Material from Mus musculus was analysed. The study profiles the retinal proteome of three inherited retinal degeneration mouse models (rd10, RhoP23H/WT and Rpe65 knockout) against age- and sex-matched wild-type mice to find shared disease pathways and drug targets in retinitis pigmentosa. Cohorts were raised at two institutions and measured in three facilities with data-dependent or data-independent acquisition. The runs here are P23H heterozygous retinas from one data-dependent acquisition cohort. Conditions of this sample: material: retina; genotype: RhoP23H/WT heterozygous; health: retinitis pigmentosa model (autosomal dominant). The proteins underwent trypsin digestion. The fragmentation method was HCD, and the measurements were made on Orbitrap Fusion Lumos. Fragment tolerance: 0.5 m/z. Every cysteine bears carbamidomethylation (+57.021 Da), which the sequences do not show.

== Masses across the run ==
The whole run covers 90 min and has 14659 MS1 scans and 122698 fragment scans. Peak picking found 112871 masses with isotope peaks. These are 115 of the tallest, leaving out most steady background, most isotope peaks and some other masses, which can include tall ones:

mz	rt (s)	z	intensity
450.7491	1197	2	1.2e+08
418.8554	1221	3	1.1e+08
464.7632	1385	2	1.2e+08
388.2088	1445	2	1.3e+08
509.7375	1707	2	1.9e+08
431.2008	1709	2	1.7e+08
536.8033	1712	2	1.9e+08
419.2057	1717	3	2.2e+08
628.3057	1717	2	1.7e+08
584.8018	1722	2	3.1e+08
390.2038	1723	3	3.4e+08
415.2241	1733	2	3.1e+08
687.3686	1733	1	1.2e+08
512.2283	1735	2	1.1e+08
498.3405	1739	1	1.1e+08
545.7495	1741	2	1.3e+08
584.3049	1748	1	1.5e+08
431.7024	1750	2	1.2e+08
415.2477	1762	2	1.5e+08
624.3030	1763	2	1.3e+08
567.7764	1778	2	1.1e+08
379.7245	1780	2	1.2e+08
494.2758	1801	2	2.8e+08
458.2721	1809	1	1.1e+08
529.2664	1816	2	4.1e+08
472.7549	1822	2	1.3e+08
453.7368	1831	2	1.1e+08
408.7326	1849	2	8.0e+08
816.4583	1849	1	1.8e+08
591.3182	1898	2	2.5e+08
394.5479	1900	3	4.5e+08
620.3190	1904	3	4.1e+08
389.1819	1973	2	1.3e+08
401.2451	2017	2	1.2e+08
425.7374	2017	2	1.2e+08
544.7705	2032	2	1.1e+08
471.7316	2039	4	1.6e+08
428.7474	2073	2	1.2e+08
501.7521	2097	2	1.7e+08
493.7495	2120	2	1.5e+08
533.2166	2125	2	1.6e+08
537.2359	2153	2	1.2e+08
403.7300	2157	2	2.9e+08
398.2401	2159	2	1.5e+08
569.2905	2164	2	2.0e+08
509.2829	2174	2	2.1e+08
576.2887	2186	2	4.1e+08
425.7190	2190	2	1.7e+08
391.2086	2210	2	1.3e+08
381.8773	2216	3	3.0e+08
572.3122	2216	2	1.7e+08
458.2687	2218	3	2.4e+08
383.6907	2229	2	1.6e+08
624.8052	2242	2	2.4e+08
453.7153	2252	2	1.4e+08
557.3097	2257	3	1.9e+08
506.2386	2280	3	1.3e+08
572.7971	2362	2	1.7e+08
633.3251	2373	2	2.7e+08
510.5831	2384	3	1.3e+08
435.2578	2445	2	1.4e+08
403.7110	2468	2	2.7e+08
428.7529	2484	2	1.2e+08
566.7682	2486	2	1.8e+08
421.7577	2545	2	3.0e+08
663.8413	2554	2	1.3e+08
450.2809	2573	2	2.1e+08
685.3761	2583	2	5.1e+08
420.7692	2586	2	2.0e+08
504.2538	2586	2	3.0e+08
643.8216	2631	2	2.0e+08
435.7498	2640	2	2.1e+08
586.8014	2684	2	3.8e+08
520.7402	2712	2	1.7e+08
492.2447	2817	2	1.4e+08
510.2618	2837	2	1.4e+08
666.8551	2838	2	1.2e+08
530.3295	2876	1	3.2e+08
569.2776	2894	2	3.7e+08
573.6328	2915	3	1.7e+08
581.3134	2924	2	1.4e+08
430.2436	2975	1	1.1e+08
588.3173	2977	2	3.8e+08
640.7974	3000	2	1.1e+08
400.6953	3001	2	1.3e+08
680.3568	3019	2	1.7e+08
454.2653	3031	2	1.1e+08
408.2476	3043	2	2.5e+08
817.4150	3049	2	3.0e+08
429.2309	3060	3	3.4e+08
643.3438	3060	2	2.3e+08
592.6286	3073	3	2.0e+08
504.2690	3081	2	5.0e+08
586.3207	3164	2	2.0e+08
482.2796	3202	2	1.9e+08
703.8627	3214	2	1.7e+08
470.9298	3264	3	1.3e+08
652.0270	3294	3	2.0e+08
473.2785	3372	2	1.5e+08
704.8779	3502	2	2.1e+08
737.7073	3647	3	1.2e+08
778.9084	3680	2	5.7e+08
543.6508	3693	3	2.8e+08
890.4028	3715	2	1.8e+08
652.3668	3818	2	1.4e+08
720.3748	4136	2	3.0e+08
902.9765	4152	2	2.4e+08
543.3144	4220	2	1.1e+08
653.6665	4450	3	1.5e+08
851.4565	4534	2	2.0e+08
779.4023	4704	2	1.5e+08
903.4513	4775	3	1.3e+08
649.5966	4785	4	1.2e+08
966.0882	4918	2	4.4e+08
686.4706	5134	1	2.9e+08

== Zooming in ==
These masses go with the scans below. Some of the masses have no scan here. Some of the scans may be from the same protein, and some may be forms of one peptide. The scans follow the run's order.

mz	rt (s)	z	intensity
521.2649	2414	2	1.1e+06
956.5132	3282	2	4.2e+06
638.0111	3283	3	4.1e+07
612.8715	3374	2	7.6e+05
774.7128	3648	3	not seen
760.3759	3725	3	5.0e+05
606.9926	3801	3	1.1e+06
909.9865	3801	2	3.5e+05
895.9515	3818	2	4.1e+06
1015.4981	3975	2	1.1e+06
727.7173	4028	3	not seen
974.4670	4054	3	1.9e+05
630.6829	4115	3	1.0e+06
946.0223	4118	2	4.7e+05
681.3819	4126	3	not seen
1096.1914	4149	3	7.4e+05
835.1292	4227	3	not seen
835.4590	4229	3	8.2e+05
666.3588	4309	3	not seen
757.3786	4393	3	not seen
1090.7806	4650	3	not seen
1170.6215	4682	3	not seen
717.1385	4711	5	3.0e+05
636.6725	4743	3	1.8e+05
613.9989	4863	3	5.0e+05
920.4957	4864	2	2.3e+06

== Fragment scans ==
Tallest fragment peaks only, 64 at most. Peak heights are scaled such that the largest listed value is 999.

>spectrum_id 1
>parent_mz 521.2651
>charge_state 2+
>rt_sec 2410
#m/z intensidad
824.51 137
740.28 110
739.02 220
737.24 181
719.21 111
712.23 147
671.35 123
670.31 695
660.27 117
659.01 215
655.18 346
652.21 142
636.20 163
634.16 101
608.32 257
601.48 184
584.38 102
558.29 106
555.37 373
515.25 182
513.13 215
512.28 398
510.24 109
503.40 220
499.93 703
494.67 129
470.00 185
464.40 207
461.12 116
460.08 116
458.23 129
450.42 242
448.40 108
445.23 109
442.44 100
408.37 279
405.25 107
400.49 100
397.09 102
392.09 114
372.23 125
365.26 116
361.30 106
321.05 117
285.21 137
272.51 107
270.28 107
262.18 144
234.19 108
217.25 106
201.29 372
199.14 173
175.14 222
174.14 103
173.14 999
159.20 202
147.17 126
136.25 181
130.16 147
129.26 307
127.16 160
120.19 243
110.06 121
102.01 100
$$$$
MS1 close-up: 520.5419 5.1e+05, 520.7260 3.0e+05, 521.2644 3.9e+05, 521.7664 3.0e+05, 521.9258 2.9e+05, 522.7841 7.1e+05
Likeliest peptide: SLK(carb)DFSSSK - 0.90
Source protein: Syntaxin-binding protein 1 (Stxbp1, O08599)
Labelled peaks:
- 173.14: a2
- 670.31: y6
- 512.28: precursor-H2O++
- 555.37: y5
- 201.29: b2
- 129.26: y1-H2O
- 408.37: y4
- 120.19: immonium F
- 147.17: y1
- 372.23: b3
- 671.35: y6 M+1
- 234.19: y2
- 217.25: y2-NH3

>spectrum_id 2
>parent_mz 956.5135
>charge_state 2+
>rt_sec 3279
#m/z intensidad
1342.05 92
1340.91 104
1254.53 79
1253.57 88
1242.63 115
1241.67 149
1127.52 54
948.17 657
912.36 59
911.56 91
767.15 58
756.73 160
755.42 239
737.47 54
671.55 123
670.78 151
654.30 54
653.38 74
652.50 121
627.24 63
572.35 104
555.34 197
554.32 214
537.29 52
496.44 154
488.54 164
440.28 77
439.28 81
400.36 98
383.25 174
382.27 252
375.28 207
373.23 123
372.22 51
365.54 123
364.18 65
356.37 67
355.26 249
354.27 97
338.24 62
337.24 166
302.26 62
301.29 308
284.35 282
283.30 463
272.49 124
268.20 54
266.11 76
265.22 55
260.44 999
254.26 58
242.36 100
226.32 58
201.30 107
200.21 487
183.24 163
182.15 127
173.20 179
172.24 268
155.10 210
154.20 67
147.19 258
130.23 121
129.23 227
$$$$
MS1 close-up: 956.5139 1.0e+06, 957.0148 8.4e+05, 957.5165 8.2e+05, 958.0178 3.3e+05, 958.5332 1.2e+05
Likeliest peptide: QATVGDVNTDRPGLLDLK - 0.99
Source protein: Acyl-CoA-binding protein (Dbi, P31786)
Labelled peaks:
- 260.44: y2
- 200.21: b2
- 283.30: b3-H2O
- 301.29: b3
- 172.24: a2
- 147.19: y1
- 382.27: b4-H2O
- 755.42: y7
- 129.23: y1-H2O
- 554.32: b6-H2O
- 375.28: y3
- 488.54: y4
- 183.24: b2-NH3
- 1241.67: y11
- 182.15: b2-H2O
- 1242.63: y11 M+1
- 1340.91: y12
- 572.35: b6
- 242.36: y2-H2O
- 400.36: b4
- 1342.05: y12 M+1
- 911.56: y8
- 439.28: b5-H2O
- 737.47: y7-H2O
- 1127.52: y10
- 372.22: a4

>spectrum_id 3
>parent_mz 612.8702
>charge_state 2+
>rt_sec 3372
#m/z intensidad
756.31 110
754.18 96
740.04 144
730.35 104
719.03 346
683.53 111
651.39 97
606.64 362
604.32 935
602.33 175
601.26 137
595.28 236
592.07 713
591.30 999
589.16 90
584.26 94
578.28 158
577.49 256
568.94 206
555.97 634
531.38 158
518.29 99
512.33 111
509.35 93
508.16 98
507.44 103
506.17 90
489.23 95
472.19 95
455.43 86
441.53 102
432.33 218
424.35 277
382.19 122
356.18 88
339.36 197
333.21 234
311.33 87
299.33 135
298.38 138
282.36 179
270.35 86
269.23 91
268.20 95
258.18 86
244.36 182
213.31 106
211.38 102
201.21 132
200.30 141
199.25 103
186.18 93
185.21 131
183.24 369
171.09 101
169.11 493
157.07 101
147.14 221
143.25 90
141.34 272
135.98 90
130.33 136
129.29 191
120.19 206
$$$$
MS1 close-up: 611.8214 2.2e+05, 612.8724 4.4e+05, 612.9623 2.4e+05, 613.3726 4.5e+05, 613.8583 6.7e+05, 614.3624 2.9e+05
Likeliest peptide: unidentified

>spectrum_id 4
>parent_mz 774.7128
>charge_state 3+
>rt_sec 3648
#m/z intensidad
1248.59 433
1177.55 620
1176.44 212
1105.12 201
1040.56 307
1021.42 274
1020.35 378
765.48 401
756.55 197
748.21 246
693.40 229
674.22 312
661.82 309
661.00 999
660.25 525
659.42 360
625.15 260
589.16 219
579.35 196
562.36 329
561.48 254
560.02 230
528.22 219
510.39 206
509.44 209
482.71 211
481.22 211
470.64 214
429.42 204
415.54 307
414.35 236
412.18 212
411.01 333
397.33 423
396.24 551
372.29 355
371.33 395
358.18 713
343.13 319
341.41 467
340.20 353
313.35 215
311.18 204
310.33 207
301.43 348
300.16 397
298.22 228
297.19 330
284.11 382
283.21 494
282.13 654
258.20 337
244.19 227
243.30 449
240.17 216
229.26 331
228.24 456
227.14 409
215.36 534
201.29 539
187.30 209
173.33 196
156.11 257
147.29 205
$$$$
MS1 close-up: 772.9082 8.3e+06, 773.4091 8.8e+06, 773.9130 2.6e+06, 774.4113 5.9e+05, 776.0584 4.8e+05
Likeliest peptide: ELDPTNMTYITNQAAVHFEK - 0.25; QVDTEEAGM(ox)VTAATASNVKASPK picked at isotope +1 - 0.05; QVDTEEAGM(ox)VTAATASN(deam)VKASPK - 0.05
Source protein: Stress-induced-phosphoprotein 1 (Stip1, Q60864), if the peptide is right
Labelled peaks (top candidate):
- 358.18: b3
- 215.36: a2
- 243.30: b2
- 659.42: y5
- 340.20: b3-H2O
- 1040.56: y18++
- 147.29: y1

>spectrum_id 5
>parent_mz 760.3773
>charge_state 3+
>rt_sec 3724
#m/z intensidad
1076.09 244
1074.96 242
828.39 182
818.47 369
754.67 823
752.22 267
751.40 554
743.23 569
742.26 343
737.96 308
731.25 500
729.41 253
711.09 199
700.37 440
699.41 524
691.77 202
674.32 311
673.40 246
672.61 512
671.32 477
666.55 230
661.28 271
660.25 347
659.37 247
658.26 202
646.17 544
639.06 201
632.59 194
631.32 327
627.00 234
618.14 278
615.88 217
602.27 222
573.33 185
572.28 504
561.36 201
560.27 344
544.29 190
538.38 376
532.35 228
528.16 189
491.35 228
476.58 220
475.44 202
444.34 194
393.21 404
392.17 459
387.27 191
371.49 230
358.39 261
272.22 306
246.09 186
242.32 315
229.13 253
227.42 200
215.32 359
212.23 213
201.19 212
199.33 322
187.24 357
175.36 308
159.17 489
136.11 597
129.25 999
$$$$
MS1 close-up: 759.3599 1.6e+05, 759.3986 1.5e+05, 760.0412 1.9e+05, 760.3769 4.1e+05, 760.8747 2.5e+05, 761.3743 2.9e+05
Likeliest peptide: KSCGQVVEEWKEFVWNPR picked at isotope +1 - 0.90
Source protein: Sodium/potassium-transporting ATPase subunit beta-2 (Atp1b2, P14231)
Labelled peaks:
- 572.28: y4
- 731.25: b12++
- 159.17: immonium W
- 671.32: y5
- 538.38: y8++
- 818.47: y6
- 660.25: b6
- 631.32: y9++
- 272.22: y2
- 666.55: b11++
- 602.27: b10++
- 544.29: b5-NH3
- 573.33: y4 M+1

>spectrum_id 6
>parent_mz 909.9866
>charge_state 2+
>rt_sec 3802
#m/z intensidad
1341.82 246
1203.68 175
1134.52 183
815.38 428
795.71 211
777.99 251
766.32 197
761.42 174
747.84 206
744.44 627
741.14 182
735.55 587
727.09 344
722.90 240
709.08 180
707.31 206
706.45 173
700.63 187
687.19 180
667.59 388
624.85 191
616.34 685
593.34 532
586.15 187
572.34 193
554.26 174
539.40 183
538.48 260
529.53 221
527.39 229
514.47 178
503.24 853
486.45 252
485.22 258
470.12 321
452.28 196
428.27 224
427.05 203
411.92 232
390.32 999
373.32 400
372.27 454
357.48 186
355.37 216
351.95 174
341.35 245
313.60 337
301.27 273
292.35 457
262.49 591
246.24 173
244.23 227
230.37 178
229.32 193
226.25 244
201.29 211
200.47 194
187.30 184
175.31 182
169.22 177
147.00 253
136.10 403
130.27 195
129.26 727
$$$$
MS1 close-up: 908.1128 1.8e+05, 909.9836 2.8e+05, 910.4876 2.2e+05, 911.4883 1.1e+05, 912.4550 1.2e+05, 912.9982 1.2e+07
Likeliest peptide: GEYKDNALLAQLIQDK - 0.99
Source protein: Syntaxin-binding protein 1 (Stxbp1, O08599)
Labelled peaks:
- 390.32: y3
- 503.24: y4
- 616.34: y5
- 744.44: y6
- 735.55: y13++
- 593.34: b5
- 815.38: y7
- 136.10: immonium Y
- 538.48: b10++
- 485.22: y4-H2O
- 147.00: y1
- 1341.82: y12
- 707.31: b6
- 187.30: b2
- 169.22: b2-H2O
- 1203.68: b11
- 761.42: b7-NH3

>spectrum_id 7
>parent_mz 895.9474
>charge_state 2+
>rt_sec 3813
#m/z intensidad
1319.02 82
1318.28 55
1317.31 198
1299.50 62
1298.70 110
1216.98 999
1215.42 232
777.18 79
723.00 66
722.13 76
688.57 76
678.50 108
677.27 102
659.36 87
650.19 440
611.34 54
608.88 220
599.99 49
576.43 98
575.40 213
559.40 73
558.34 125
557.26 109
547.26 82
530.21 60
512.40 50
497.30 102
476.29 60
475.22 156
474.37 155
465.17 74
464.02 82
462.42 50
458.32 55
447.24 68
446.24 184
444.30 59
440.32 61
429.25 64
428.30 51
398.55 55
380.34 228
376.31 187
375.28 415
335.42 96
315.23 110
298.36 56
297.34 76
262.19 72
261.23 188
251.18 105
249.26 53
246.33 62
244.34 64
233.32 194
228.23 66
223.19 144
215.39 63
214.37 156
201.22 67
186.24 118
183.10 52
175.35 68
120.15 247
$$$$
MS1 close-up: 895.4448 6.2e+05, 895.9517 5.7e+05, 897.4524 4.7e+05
Likeliest peptide: FLNVTPN(deam)VEVNVECR - 0.45; FLNVTPNVEVN(deam)VECR - 0.35
Source protein: Sodium/potassium-transporting ATPase subunit beta-2 (Atp1b2, P14231), if the peptide is right
Labelled peaks (top candidate):
- 375.28: b3
- 608.88: y10++
- 575.40: b5
- 233.32: a2
- 261.23: b2
- 446.24: y3-H2O
- 474.37: b4
- 558.34: b5-NH3
- 557.26: b5-H2O
- 677.27: y5
- 576.43: b5 M+1
- 659.36: y5-H2O or y11++
- 175.35: y1
- 599.99: y10-H2O++

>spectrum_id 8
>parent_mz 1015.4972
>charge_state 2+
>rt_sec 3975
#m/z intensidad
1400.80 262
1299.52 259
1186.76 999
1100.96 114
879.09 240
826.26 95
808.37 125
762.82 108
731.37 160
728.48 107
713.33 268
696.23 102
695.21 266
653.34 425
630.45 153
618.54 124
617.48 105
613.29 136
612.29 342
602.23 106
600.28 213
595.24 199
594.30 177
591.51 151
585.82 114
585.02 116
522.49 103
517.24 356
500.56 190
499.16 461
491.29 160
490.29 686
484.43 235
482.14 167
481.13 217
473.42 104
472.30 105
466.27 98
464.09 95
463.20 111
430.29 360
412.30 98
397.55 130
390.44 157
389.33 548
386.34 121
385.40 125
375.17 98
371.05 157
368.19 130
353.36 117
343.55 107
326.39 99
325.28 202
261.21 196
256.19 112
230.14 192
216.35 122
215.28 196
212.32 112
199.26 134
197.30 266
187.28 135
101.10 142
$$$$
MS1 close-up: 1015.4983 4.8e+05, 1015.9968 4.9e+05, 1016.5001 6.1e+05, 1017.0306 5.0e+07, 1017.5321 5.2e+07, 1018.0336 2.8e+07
Likeliest peptide: ITQSSLTICFPEYTGANK - 0.99
Source protein: Guanine nucleotide-binding protein G(i) subunit alpha-2 (Gnai2, P08752)
Labelled peaks:
- 1186.76: y10
- 490.29: y5
- 389.33: y4
- 499.16: b5-H2O
- 653.34: y6
- 430.29: b4
- 517.24: b5
- 612.29: b6-H2O
- 713.33: b7-H2O
- 197.30: b2-H2O
- 1400.80: y12
- 1299.52: y11
- 325.28: b3-H2O
- 261.21: y2
- 215.28: b2
- 491.29: y5 M+1
- 731.37: b7
- 390.44: y4 M+1
- 630.45: b6
- 187.28: a2
- 472.30: y5-H2O
- 412.30: b4-H2O

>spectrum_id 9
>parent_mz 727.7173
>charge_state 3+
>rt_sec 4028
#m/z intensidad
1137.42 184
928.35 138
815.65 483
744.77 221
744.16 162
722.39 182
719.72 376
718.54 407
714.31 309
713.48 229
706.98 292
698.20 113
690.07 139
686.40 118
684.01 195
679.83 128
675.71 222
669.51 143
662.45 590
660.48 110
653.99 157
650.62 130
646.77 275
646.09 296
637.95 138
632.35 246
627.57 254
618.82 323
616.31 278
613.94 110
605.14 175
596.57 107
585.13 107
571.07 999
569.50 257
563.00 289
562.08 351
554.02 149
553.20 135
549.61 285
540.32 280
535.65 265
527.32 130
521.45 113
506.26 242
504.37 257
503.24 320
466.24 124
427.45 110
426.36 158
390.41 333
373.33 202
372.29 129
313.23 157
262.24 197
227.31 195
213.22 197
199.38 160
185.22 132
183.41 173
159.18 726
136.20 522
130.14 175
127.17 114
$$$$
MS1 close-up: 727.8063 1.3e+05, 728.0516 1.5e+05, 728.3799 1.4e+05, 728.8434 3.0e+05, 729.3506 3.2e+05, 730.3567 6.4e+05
Relative to scan 6, this peptide measures about 362.17 Da heavier. Shared peaks include that scan's y3, y4, y5 and y7.
Likeliest peptide: YRGEYK(carb)DNALLAQLIQDK - 0.85
Source protein: Syntaxin-binding protein 1 (Stxbp1, O08599)
Labelled peaks:
- 571.07: b9++
- 136.20: immonium Y
- 815.65: y7
- 390.41: y3
- 503.24: y4
- 616.31: y5
- 627.57: b10++
- 506.26: b4
- 262.24: y2
- 684.01: b11++
- 130.14: y1-NH3
- 669.51: b5
- 372.29: y3-H2O
- 521.45: y9++
- 613.94: y11++

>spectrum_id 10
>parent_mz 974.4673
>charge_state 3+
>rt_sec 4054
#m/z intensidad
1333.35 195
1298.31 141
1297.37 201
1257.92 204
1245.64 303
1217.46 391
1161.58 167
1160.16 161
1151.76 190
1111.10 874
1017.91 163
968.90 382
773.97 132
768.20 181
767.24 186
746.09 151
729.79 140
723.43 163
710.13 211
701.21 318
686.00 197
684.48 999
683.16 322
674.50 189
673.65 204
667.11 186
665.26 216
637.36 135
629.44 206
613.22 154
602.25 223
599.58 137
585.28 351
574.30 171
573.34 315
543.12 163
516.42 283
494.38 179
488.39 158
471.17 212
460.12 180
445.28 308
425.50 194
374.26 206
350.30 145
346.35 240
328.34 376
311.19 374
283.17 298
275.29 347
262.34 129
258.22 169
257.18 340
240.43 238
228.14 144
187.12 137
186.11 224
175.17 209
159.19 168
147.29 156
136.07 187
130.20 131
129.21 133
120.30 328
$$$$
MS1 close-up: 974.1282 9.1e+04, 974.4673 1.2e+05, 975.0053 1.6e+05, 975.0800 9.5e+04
Likeliest peptide: QGAACNVWYLNSVEMESLTGHQ(deam)AVQK - 0.25; QGAACNVWYLN(deam)SVEMESLTGHQAVQK - 0.25; QGAACNVWYLNSVEMESLTGHQAVQK picked at isotope +1 - 0.15
Source protein: Tensin-3 (Tns3, Q5SSZ5), if the peptide is right
Labelled peaks (top candidate):
- 1111.10: y19++
- 1217.46: y21++
- 311.19: b4-NH3
- 585.28: b6-NH3
- 275.29: y2
- 257.18: b3
- 701.21: b7
- 445.28: y4
- 186.11: b2
- 602.25: b6
- 471.17: b5-NH3
- 374.26: y3
- 1333.35: y23++
- 1151.76: y20-H2O++
- 136.07: immonium Y
- 159.19: immonium W
- 1017.91: y18++ or b18-H2O++
- 723.43: b13-H2O++
- 729.79: y13++

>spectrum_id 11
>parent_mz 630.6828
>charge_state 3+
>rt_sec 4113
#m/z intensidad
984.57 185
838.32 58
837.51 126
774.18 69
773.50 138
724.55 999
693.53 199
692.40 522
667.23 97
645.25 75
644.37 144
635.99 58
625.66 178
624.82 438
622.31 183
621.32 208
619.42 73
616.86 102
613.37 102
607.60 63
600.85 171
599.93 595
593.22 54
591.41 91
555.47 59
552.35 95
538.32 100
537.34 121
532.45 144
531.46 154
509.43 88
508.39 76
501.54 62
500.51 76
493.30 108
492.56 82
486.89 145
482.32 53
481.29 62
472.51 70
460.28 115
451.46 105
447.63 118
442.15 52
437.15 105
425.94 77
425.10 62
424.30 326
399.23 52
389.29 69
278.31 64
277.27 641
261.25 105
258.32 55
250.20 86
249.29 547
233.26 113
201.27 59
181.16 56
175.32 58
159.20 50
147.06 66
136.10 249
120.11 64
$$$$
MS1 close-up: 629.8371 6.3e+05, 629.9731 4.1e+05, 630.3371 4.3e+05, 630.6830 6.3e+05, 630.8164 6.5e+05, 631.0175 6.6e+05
Likeliest peptide: GHVDVLAPTVQELAALEK - 0.99
Source protein: ATP-dependent RNA helicase DDX1 (Ddx1, Q91VR5)
Labelled peaks:
- 599.93: y11++
- 692.40: b7
- 624.82: precursor-H2O+++
- 621.32: b6
- 693.53: b7 M+1
- 531.46: y5
- 644.37: y6
- 773.50: y7
- 460.28: y4
- 451.46: y8++
- 508.39: b5
- 645.25: y6 M+1
- 389.29: y3
- 147.06: y1

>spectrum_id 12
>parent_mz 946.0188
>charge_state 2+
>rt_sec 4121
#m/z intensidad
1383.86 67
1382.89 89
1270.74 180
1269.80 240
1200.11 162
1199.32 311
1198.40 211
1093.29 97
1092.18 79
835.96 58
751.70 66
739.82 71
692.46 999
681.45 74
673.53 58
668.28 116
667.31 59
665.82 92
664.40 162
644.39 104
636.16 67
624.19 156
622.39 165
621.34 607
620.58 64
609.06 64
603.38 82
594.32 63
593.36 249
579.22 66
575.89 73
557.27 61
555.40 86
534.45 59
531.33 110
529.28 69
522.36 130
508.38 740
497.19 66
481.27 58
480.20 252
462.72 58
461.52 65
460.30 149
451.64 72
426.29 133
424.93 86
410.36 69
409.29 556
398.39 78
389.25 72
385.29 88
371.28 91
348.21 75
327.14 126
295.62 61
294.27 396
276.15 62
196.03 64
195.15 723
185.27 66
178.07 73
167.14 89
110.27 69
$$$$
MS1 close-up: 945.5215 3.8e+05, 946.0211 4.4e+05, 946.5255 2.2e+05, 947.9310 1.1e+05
Likeliest peptide: GHVDVLAPTVQELAALEK picked at isotope +1 - 0.50; GHVDVLAPTVQ(deam)ELAALEK - 0.35
Source protein: ATP-dependent RNA helicase DDX1 (Ddx1, Q91VR5)
Labelled peaks (top candidate):
- 692.46: b7
- 508.38: b5
- 195.15: b2
- 621.34: b6
- 409.29: b4
- 294.27: b3
- 593.36: a6
- 1269.80: y12
- 1270.74: y12 M+1
- 622.39: b6 M+1
- 664.40: a7
- 460.30: y4
- 531.33: y5
- 644.39: y6
- 371.28: y3-H2O
- 167.14: a2
- 1382.89: y13
- 603.38: b6-H2O
- 178.07: b2-NH3
- 389.25: y3
- 110.27: immonium H
- 410.36: b4 M+1
- 1383.86: y13 M+1

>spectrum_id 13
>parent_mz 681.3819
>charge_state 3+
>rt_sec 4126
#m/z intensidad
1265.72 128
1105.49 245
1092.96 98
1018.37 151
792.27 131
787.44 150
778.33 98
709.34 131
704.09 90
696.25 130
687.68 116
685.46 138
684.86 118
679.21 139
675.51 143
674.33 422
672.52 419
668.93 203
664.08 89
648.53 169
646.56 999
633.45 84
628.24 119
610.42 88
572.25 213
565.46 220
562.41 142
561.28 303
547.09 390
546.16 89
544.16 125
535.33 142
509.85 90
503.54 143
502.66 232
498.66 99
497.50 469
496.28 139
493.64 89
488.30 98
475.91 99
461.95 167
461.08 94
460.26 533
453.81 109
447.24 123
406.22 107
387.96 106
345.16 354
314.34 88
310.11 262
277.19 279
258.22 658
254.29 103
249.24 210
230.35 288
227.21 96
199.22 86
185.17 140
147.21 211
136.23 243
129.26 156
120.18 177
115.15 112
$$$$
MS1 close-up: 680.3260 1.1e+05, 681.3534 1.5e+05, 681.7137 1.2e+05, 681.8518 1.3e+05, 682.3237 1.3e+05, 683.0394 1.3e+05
Likeliest peptide: REPLPSLEAVYLITPSEK - 0.99
Source protein: Syntaxin-binding protein 1 (Stxbp1, O08599)
Labelled peaks:
- 258.22: a2
- 460.26: y4
- 497.50: b9++
- 674.33: y6
- 547.09: b10++
- 345.16: y3-H2O
- 561.28: y5
- 136.23: immonium Y
- 147.21: y1
- 461.95: b8++
- 787.44: y7
- 675.51: y6 M+1
- 562.41: y5 M+1
- 496.28: b4
- 792.27: b14++
- 628.24: b11++
- 684.86: b12++
- 475.91: y8++
- 488.30: b9-H2O++
- 461.08: y4 M+1

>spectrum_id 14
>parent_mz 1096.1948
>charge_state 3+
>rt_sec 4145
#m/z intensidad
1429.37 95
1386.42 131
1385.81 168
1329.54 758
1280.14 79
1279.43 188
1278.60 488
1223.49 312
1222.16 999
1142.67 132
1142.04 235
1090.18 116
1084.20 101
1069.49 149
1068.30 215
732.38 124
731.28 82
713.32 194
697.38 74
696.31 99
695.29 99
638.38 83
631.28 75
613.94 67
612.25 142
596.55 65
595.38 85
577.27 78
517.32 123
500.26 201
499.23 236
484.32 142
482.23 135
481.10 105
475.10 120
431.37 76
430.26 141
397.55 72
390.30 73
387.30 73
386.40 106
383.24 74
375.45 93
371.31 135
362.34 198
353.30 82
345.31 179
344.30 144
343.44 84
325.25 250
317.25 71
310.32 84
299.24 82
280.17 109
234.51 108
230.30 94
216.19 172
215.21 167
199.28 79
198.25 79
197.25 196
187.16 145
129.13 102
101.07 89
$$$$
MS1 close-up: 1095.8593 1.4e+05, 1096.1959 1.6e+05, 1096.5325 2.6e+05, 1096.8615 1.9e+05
Compared with scan 8, the neutral mass is about 1256.58 Da heavier. Shared peaks include scan 8's b2, b4, b5 and b7.
Likeliest peptide: ITQSSLTICFPEYTGAN(deam)KYDEAASYIQSK - 0.75
Source protein: Guanine nucleotide-binding protein G(i) subunit alpha-2 (Gnai2, P08752), if the peptide is right
Labelled peaks:
- 1222.16: y21++
- 1329.54: y23++
- 1278.60: y22++
- 325.25: b3-H2O
- 499.23: b5-H2O or y9++
- 1142.04: y20++
- 362.34: y3
- 197.25: b2-H2O
- 345.31: y3-NH3
- 216.19: y2-H2O
- 1385.81: y24++ or y12-NH3
- 215.21: b2
- 187.16: a2
- 344.30: y3-H2O
- 612.25: b6-H2O
- 430.26: b4
- 517.32: b5
- 475.10: y4
- 129.13: y1-H2O
- 1429.37: y25++
- 343.44: b3
- 638.38: y5
- 731.28: b7

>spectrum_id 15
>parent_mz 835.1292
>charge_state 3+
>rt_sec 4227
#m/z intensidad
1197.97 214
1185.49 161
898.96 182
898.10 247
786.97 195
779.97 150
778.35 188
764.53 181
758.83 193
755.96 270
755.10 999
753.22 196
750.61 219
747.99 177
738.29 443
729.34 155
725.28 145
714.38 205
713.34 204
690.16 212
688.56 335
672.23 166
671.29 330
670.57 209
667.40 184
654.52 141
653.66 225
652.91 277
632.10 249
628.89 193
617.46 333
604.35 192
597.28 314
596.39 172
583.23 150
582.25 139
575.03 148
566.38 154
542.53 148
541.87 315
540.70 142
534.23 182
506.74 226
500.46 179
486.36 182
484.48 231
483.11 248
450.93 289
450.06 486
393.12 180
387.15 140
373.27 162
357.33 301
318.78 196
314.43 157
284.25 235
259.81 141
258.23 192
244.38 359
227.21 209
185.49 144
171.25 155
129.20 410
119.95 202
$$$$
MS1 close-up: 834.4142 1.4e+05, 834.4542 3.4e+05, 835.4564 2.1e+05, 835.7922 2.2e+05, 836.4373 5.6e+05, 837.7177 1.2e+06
Likeliest peptide: LKPCPAGIIDQLSVIPNSNEPLK - 0.90
Source protein: WD repeat-containing protein 7 (Wdr7, Q920I9)
Labelled peaks:
- 450.06: y8++
- 129.20: y1-H2O
- 688.56: b13-H2O++
- 597.28: b11++
- 357.33: y3
- 667.40: b6
- 486.36: y4
- 596.39: b5

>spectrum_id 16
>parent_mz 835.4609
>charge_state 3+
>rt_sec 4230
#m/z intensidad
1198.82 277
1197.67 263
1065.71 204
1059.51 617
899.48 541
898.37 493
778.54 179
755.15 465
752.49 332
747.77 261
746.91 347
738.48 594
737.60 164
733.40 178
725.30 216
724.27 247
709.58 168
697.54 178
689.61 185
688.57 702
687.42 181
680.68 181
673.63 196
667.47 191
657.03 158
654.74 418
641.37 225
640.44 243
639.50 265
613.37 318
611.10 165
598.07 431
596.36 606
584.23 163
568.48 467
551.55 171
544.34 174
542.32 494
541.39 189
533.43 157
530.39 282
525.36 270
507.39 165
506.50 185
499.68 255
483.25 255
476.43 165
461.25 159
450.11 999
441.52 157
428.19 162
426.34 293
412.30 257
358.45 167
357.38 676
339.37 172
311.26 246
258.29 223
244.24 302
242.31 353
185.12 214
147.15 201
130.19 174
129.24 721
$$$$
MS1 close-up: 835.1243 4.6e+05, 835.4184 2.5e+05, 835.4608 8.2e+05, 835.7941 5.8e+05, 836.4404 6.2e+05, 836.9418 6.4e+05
Likeliest peptide: LKPCPAGIIDQLSVIPNSNEPLK picked at isotope +1 - 0.85
Source protein: WD repeat-containing protein 7 (Wdr7, Q920I9)
Labelled peaks:
- 450.11: y8++
- 129.24: y1-H2O
- 688.57: b13-H2O++
- 357.38: y3
- 596.36: b5
- 898.37: y8
- 242.31: b2
- 746.91: b14++
- 1197.67: y11
- 724.27: b7
- 311.26: a3
- 147.15: y1
- 667.47: b6
- 506.50: y9++
- 687.42: y6
- 697.54: b13++
- 339.37: b3 or y3-H2O
- 358.45: y3 M+1
- 533.43: b10++

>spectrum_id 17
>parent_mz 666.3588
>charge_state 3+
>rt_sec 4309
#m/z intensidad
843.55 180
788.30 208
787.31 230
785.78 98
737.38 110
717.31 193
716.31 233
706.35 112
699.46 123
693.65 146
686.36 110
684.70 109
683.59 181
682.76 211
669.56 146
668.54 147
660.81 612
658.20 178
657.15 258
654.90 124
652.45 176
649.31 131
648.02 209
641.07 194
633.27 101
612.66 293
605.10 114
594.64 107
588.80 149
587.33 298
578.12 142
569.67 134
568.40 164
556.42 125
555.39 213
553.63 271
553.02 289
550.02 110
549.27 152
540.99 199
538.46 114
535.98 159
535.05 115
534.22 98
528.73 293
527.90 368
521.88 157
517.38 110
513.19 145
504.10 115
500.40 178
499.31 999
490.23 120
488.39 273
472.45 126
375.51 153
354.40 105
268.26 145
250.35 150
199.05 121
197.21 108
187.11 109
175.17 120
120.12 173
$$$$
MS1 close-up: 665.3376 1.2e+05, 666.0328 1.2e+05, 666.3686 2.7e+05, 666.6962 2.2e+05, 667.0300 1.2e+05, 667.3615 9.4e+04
Likeliest peptide: RWLVLCN(deam)PGLAEVIAER - 0.95
Source protein: Glycogen phosphorylase, muscle form (Pygm, Q9WUB3)
Labelled peaks:
- 527.90: y10++
- 587.33: y5
- 488.39: y4
- 716.31: y6
- 787.31: y7
- 555.39: b4
- 549.27: b9++
- 668.54: b5
- 472.45: b7++
- 175.17: y1

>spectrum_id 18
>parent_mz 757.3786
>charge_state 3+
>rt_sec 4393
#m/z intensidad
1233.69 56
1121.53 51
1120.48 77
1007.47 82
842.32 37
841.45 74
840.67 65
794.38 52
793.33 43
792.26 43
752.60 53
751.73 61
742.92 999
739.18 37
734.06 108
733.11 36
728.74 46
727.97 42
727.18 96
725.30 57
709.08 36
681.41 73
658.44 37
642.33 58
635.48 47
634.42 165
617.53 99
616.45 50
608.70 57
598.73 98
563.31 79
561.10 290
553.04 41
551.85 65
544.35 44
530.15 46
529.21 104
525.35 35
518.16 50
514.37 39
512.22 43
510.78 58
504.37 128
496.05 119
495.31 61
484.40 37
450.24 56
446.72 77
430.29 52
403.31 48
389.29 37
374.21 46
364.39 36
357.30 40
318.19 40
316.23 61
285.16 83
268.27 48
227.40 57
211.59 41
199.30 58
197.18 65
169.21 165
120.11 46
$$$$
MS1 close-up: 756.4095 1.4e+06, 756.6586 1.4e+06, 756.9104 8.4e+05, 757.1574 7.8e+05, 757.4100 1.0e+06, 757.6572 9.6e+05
Likeliest peptide: LK(carb)TQPTDEEMLFIYSHFK - 0.40
Source protein: Acyl-CoA-binding protein (Dbi, P31786), if the peptide is right
Labelled peaks:
- 285.16: b2
- 681.41: y5
- 794.38: y6
- 518.16: y4
- 120.11: immonium F
- 514.37: b4

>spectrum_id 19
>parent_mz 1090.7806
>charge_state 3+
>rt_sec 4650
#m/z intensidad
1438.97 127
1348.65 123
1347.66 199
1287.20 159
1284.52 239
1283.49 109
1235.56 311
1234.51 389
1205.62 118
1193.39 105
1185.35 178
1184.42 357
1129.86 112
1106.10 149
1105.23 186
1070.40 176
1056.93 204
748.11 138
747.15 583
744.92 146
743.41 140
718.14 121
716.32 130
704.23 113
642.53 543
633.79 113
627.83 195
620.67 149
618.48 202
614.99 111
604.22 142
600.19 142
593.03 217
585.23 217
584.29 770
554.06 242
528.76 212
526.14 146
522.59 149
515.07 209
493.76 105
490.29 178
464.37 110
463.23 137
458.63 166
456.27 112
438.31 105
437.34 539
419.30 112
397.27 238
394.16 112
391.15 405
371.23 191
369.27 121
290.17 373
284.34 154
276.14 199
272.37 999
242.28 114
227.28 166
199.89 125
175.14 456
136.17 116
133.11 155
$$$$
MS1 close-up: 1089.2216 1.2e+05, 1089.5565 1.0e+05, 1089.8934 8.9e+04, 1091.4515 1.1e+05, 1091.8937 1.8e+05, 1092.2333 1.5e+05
Likeliest peptide: DCNTHDSLLQVCDDYSLEDNEYFFDR - 0.99
Source protein: Potassium voltage-gated channel subfamily B member 1 (Kcnb1, Q03717)
Labelled peaks:
- 584.29: y4
- 747.15: y5
- 642.53: b11++
- 437.34: y3
- 175.14: y1
- 1234.51: y9
- 290.17: y2
- 1184.42: b10
- 1235.56: y9 M+1
- 585.23: y4 M+1
- 593.03: b10++
- 528.76: b9++
- 1347.66: y10
- 276.14: b2
- 1105.23: y8
- 1185.35: b10 M+1
- 1106.10: y8 M+1
- 600.19: a5
- 743.41: b6
- 748.11: y5 M+1
- 1348.65: y10 M+1
- 136.17: immonium Y
- 419.30: y3-H2O
- 1283.49: b11
- 438.31: y3 M+1

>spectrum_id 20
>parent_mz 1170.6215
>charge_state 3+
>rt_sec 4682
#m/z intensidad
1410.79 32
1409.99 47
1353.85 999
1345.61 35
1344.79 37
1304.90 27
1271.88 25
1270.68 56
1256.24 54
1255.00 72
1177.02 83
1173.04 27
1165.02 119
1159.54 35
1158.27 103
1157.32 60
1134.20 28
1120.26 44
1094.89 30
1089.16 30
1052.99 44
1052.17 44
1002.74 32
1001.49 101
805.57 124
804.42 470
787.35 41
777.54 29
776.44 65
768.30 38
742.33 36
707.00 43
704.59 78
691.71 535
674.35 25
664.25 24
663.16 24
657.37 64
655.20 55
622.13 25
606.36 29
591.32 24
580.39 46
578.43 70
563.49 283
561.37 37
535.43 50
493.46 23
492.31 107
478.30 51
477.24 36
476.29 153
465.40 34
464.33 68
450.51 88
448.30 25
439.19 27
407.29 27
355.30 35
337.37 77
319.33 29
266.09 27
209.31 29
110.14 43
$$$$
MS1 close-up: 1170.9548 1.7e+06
Likeliest peptide: LIQHAQIPPEDSEIITN(deam)MAHLGVPIVTDSTLR - 0.85; LIQHAQIPPEDSEIITNMAHLGVPIVTDSTLR picked at isotope +1 - 0.10
Source protein: Syntaxin-binding protein 1 (Stxbp1, O08599)
Labelled peaks (top candidate):
- 1353.85: y25++
- 804.42: b7
- 563.49: b5
- 476.29: y4
- 805.57: b7 M+1
- 1165.02: precursor-H2O+++
- 492.31: b4
- 1001.49: y9
- 1177.02: b21++
- 776.44: a7
- 1270.68: y12
- 1052.17: b19++
- 110.14: immonium H
- 477.24: y4 M+1
- 355.30: b3
- 591.32: y5
- 493.46: b4 M+1

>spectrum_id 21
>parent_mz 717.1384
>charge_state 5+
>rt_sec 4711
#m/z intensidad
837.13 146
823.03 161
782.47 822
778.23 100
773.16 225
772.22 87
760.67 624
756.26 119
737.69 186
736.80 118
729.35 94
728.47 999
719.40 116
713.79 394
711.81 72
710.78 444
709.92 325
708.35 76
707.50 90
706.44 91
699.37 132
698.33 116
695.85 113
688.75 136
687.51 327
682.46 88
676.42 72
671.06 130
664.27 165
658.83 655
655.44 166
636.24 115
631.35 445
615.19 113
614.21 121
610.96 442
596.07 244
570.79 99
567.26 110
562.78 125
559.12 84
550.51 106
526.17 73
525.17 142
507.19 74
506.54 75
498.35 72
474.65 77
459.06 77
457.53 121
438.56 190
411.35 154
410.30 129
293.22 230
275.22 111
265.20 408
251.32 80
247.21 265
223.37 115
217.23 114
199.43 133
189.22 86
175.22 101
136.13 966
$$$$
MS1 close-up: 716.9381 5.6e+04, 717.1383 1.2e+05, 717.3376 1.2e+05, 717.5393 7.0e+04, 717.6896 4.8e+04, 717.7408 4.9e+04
Likeliest peptide: EYYSEADASHCIQQILEAVLHCHQ(deam)MGVVHR - 0.50; EYYSEADASHCIQQILEAVLHCHQMGVVHR picked at isotope +1 - 0.30
Source protein: Calcium/calmodulin-dependent protein kinase type II subunit beta (Camk2b, P28652) (or a close relative), if the peptide is right
Labelled peaks (top candidate):
- 136.13: immonium Y
- 631.35: y10++
- 265.20: a2
- 293.22: b2
- 411.35: y3
- 525.17: b4-H2O
- 562.78: y9++
- 698.33: y6
- 567.26: y5
- 175.22: y1

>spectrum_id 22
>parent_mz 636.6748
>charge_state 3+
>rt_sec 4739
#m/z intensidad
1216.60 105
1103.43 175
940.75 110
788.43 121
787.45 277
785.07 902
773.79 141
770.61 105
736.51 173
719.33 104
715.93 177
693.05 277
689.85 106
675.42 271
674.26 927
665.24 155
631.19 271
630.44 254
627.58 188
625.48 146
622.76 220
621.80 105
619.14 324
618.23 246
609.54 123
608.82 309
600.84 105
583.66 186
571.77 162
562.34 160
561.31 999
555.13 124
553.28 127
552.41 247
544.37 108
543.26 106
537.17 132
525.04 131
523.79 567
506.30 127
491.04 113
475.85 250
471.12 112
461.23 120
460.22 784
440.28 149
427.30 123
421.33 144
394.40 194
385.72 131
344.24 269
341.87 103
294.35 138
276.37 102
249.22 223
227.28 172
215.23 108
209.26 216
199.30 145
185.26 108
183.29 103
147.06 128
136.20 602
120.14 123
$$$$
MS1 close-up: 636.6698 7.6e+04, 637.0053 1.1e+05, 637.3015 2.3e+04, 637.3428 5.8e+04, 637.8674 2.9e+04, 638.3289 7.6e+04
Compared with scan 13, this peptide measures about 134.12 Da lighter. Shared peaks include that scan's y1, y4, y5, y6, y7 and y8++.
Likeliest peptide: EPLPSLEAVYLITPSEK, carrying a sodium ion in place of a proton (+21.982 Da) at an undetermined site - 0.90
Source protein: Syntaxin-binding protein 1 (Stxbp1, O08599)
Labelled peaks:
- 561.31: y5
- 674.26: y6
- 785.07: y14++
- 460.22: y4
- 136.20: immonium Y
- 608.82: b11-H2O++
- 787.45: y7
- 693.05: y12++
- 675.42: y6 M+1
- 475.85: y8++
- 394.40: y7++
- 715.93: b13-H2O++
- 736.51: y13++
- 562.34: y5 M+1
- 421.33: b8-H2O++
- 147.06: y1
- 506.30: b5-H2O
- 461.23: y4 M+1
- 543.26: y5-H2O
- 1216.60: b11-H2O

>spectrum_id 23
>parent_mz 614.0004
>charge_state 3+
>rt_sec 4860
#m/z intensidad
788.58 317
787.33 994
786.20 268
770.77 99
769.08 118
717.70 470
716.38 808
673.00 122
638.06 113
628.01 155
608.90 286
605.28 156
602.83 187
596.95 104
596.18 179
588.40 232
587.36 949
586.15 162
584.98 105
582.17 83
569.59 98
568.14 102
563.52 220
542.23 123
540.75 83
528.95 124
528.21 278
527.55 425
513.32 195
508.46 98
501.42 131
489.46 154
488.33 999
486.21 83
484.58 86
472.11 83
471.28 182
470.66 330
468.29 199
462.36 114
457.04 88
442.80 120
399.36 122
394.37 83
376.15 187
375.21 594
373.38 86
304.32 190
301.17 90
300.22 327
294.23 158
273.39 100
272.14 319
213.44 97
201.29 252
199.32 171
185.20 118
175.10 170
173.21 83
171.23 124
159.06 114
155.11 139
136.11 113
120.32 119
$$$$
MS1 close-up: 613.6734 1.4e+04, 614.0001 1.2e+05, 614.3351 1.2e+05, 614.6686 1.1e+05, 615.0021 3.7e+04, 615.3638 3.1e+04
Relative to scan 17, this peptide measures about 157.08 Da lighter. The peaks in common include that scan's y1, y4, y5, y6 and y7. Shifted by that mass, divided by the ion's charge: scan 17's b9++ to 470.66 (b8++ here).
Likeliest peptide: WLVLCNPGLAEVIAER - 0.99
Source protein: Glycogen phosphorylase, muscle form (Pygm, Q9WUB3)
Labelled peaks:
- 488.33: y4
- 787.33: y7
- 587.36: y5
- 716.38: y6
- 375.21: y3
- 527.55: b9++
- 470.66: b8++
- 300.22: b2
- 272.14: a2
- 588.40: y5 M+1
- 376.15: y3 M+1
- 175.10: y1
- 489.46: y4 M+1
- 769.08: b14++
- 159.06: immonium W
- 584.98: y11++

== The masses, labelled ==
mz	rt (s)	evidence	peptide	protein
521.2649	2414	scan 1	SLK(carb)DFSSSK	Stxbp1
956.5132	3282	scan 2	QATVGDVNTDRPGLLDLK	Dbi
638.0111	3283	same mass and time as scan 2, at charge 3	QATVGDVNTDRPGLLDLK	Dbi
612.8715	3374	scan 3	not assigned	-
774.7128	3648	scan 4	ELDPTNMTYITNQAAVHFEK (only a guess)	Stip1, if the peptide is right
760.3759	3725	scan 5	KSCGQVVEEWKEFVWNPR picked at isotope +1	Atp1b2
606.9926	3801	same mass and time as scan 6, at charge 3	GEYKDNALLAQLIQDK	Stxbp1
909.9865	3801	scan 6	GEYKDNALLAQLIQDK	Stxbp1
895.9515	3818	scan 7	FLNVTPN(deam)VEVNVECR (only a guess)	Atp1b2, if the peptide is right
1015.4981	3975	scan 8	ITQSSLTICFPEYTGANK	Gnai2
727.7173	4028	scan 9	YRGEYK(carb)DNALLAQLIQDK	Stxbp1
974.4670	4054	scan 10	QGAACNVWYLNSVEMESLTGHQ(deam)AVQK (only a guess)	Tns3, if the peptide is right
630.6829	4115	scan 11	GHVDVLAPTVQELAALEK	Ddx1
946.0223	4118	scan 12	GHVDVLAPTVQELAALEK picked at isotope +1 (uncertain)	Ddx1
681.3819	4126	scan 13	REPLPSLEAVYLITPSEK	Stxbp1
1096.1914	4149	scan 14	ITQSSLTICFPEYTGAN(deam)KYDEAASYIQSK (uncertain)	Gnai2, if the peptide is right
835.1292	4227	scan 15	LKPCPAGIIDQLSVIPNSNEPLK	Wdr7
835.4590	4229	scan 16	LKPCPAGIIDQLSVIPNSNEPLK picked at isotope +1	Wdr7
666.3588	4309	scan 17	RWLVLCN(deam)PGLAEVIAER	Pygm
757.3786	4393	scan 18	LK(carb)TQPTDEEMLFIYSHFK (only a guess)	Dbi, if the peptide is right
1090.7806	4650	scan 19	DCNTHDSLLQVCDDYSLEDNEYFFDR	Kcnb1
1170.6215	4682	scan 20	LIQHAQIPPEDSEIITN(deam)MAHLGVPIVTDSTLR	Stxbp1
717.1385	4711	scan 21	EYYSEADASHCIQQILEAVLHCHQ(deam)MGVVHR (uncertain)	Camk2b (or a close relative), if the peptide is right
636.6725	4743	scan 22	EPLPSLEAVYLITPSEK and a sodium ion in place of a proton (+21.982 Da), position not fixed by the fragments	Stxbp1
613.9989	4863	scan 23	WLVLCNPGLAEVIAER	Pygm
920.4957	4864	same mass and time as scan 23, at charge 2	WLVLCNPGLAEVIAER	Pygm

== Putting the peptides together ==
- Scans 1, 6, 9, 13, 20 and 22: 6 peptides of Syntaxin-binding protein 1 (Stxbp1, O08599). These scans cover residues 65-82, 191-208, 306-314 and 426-457 of its 594 residues.
- Scans 17 and 23: 2 peptides of Glycogen phosphorylase, muscle form (Pygm, Q9WUB3). These scans cover residues 491-507 of its 842 residues.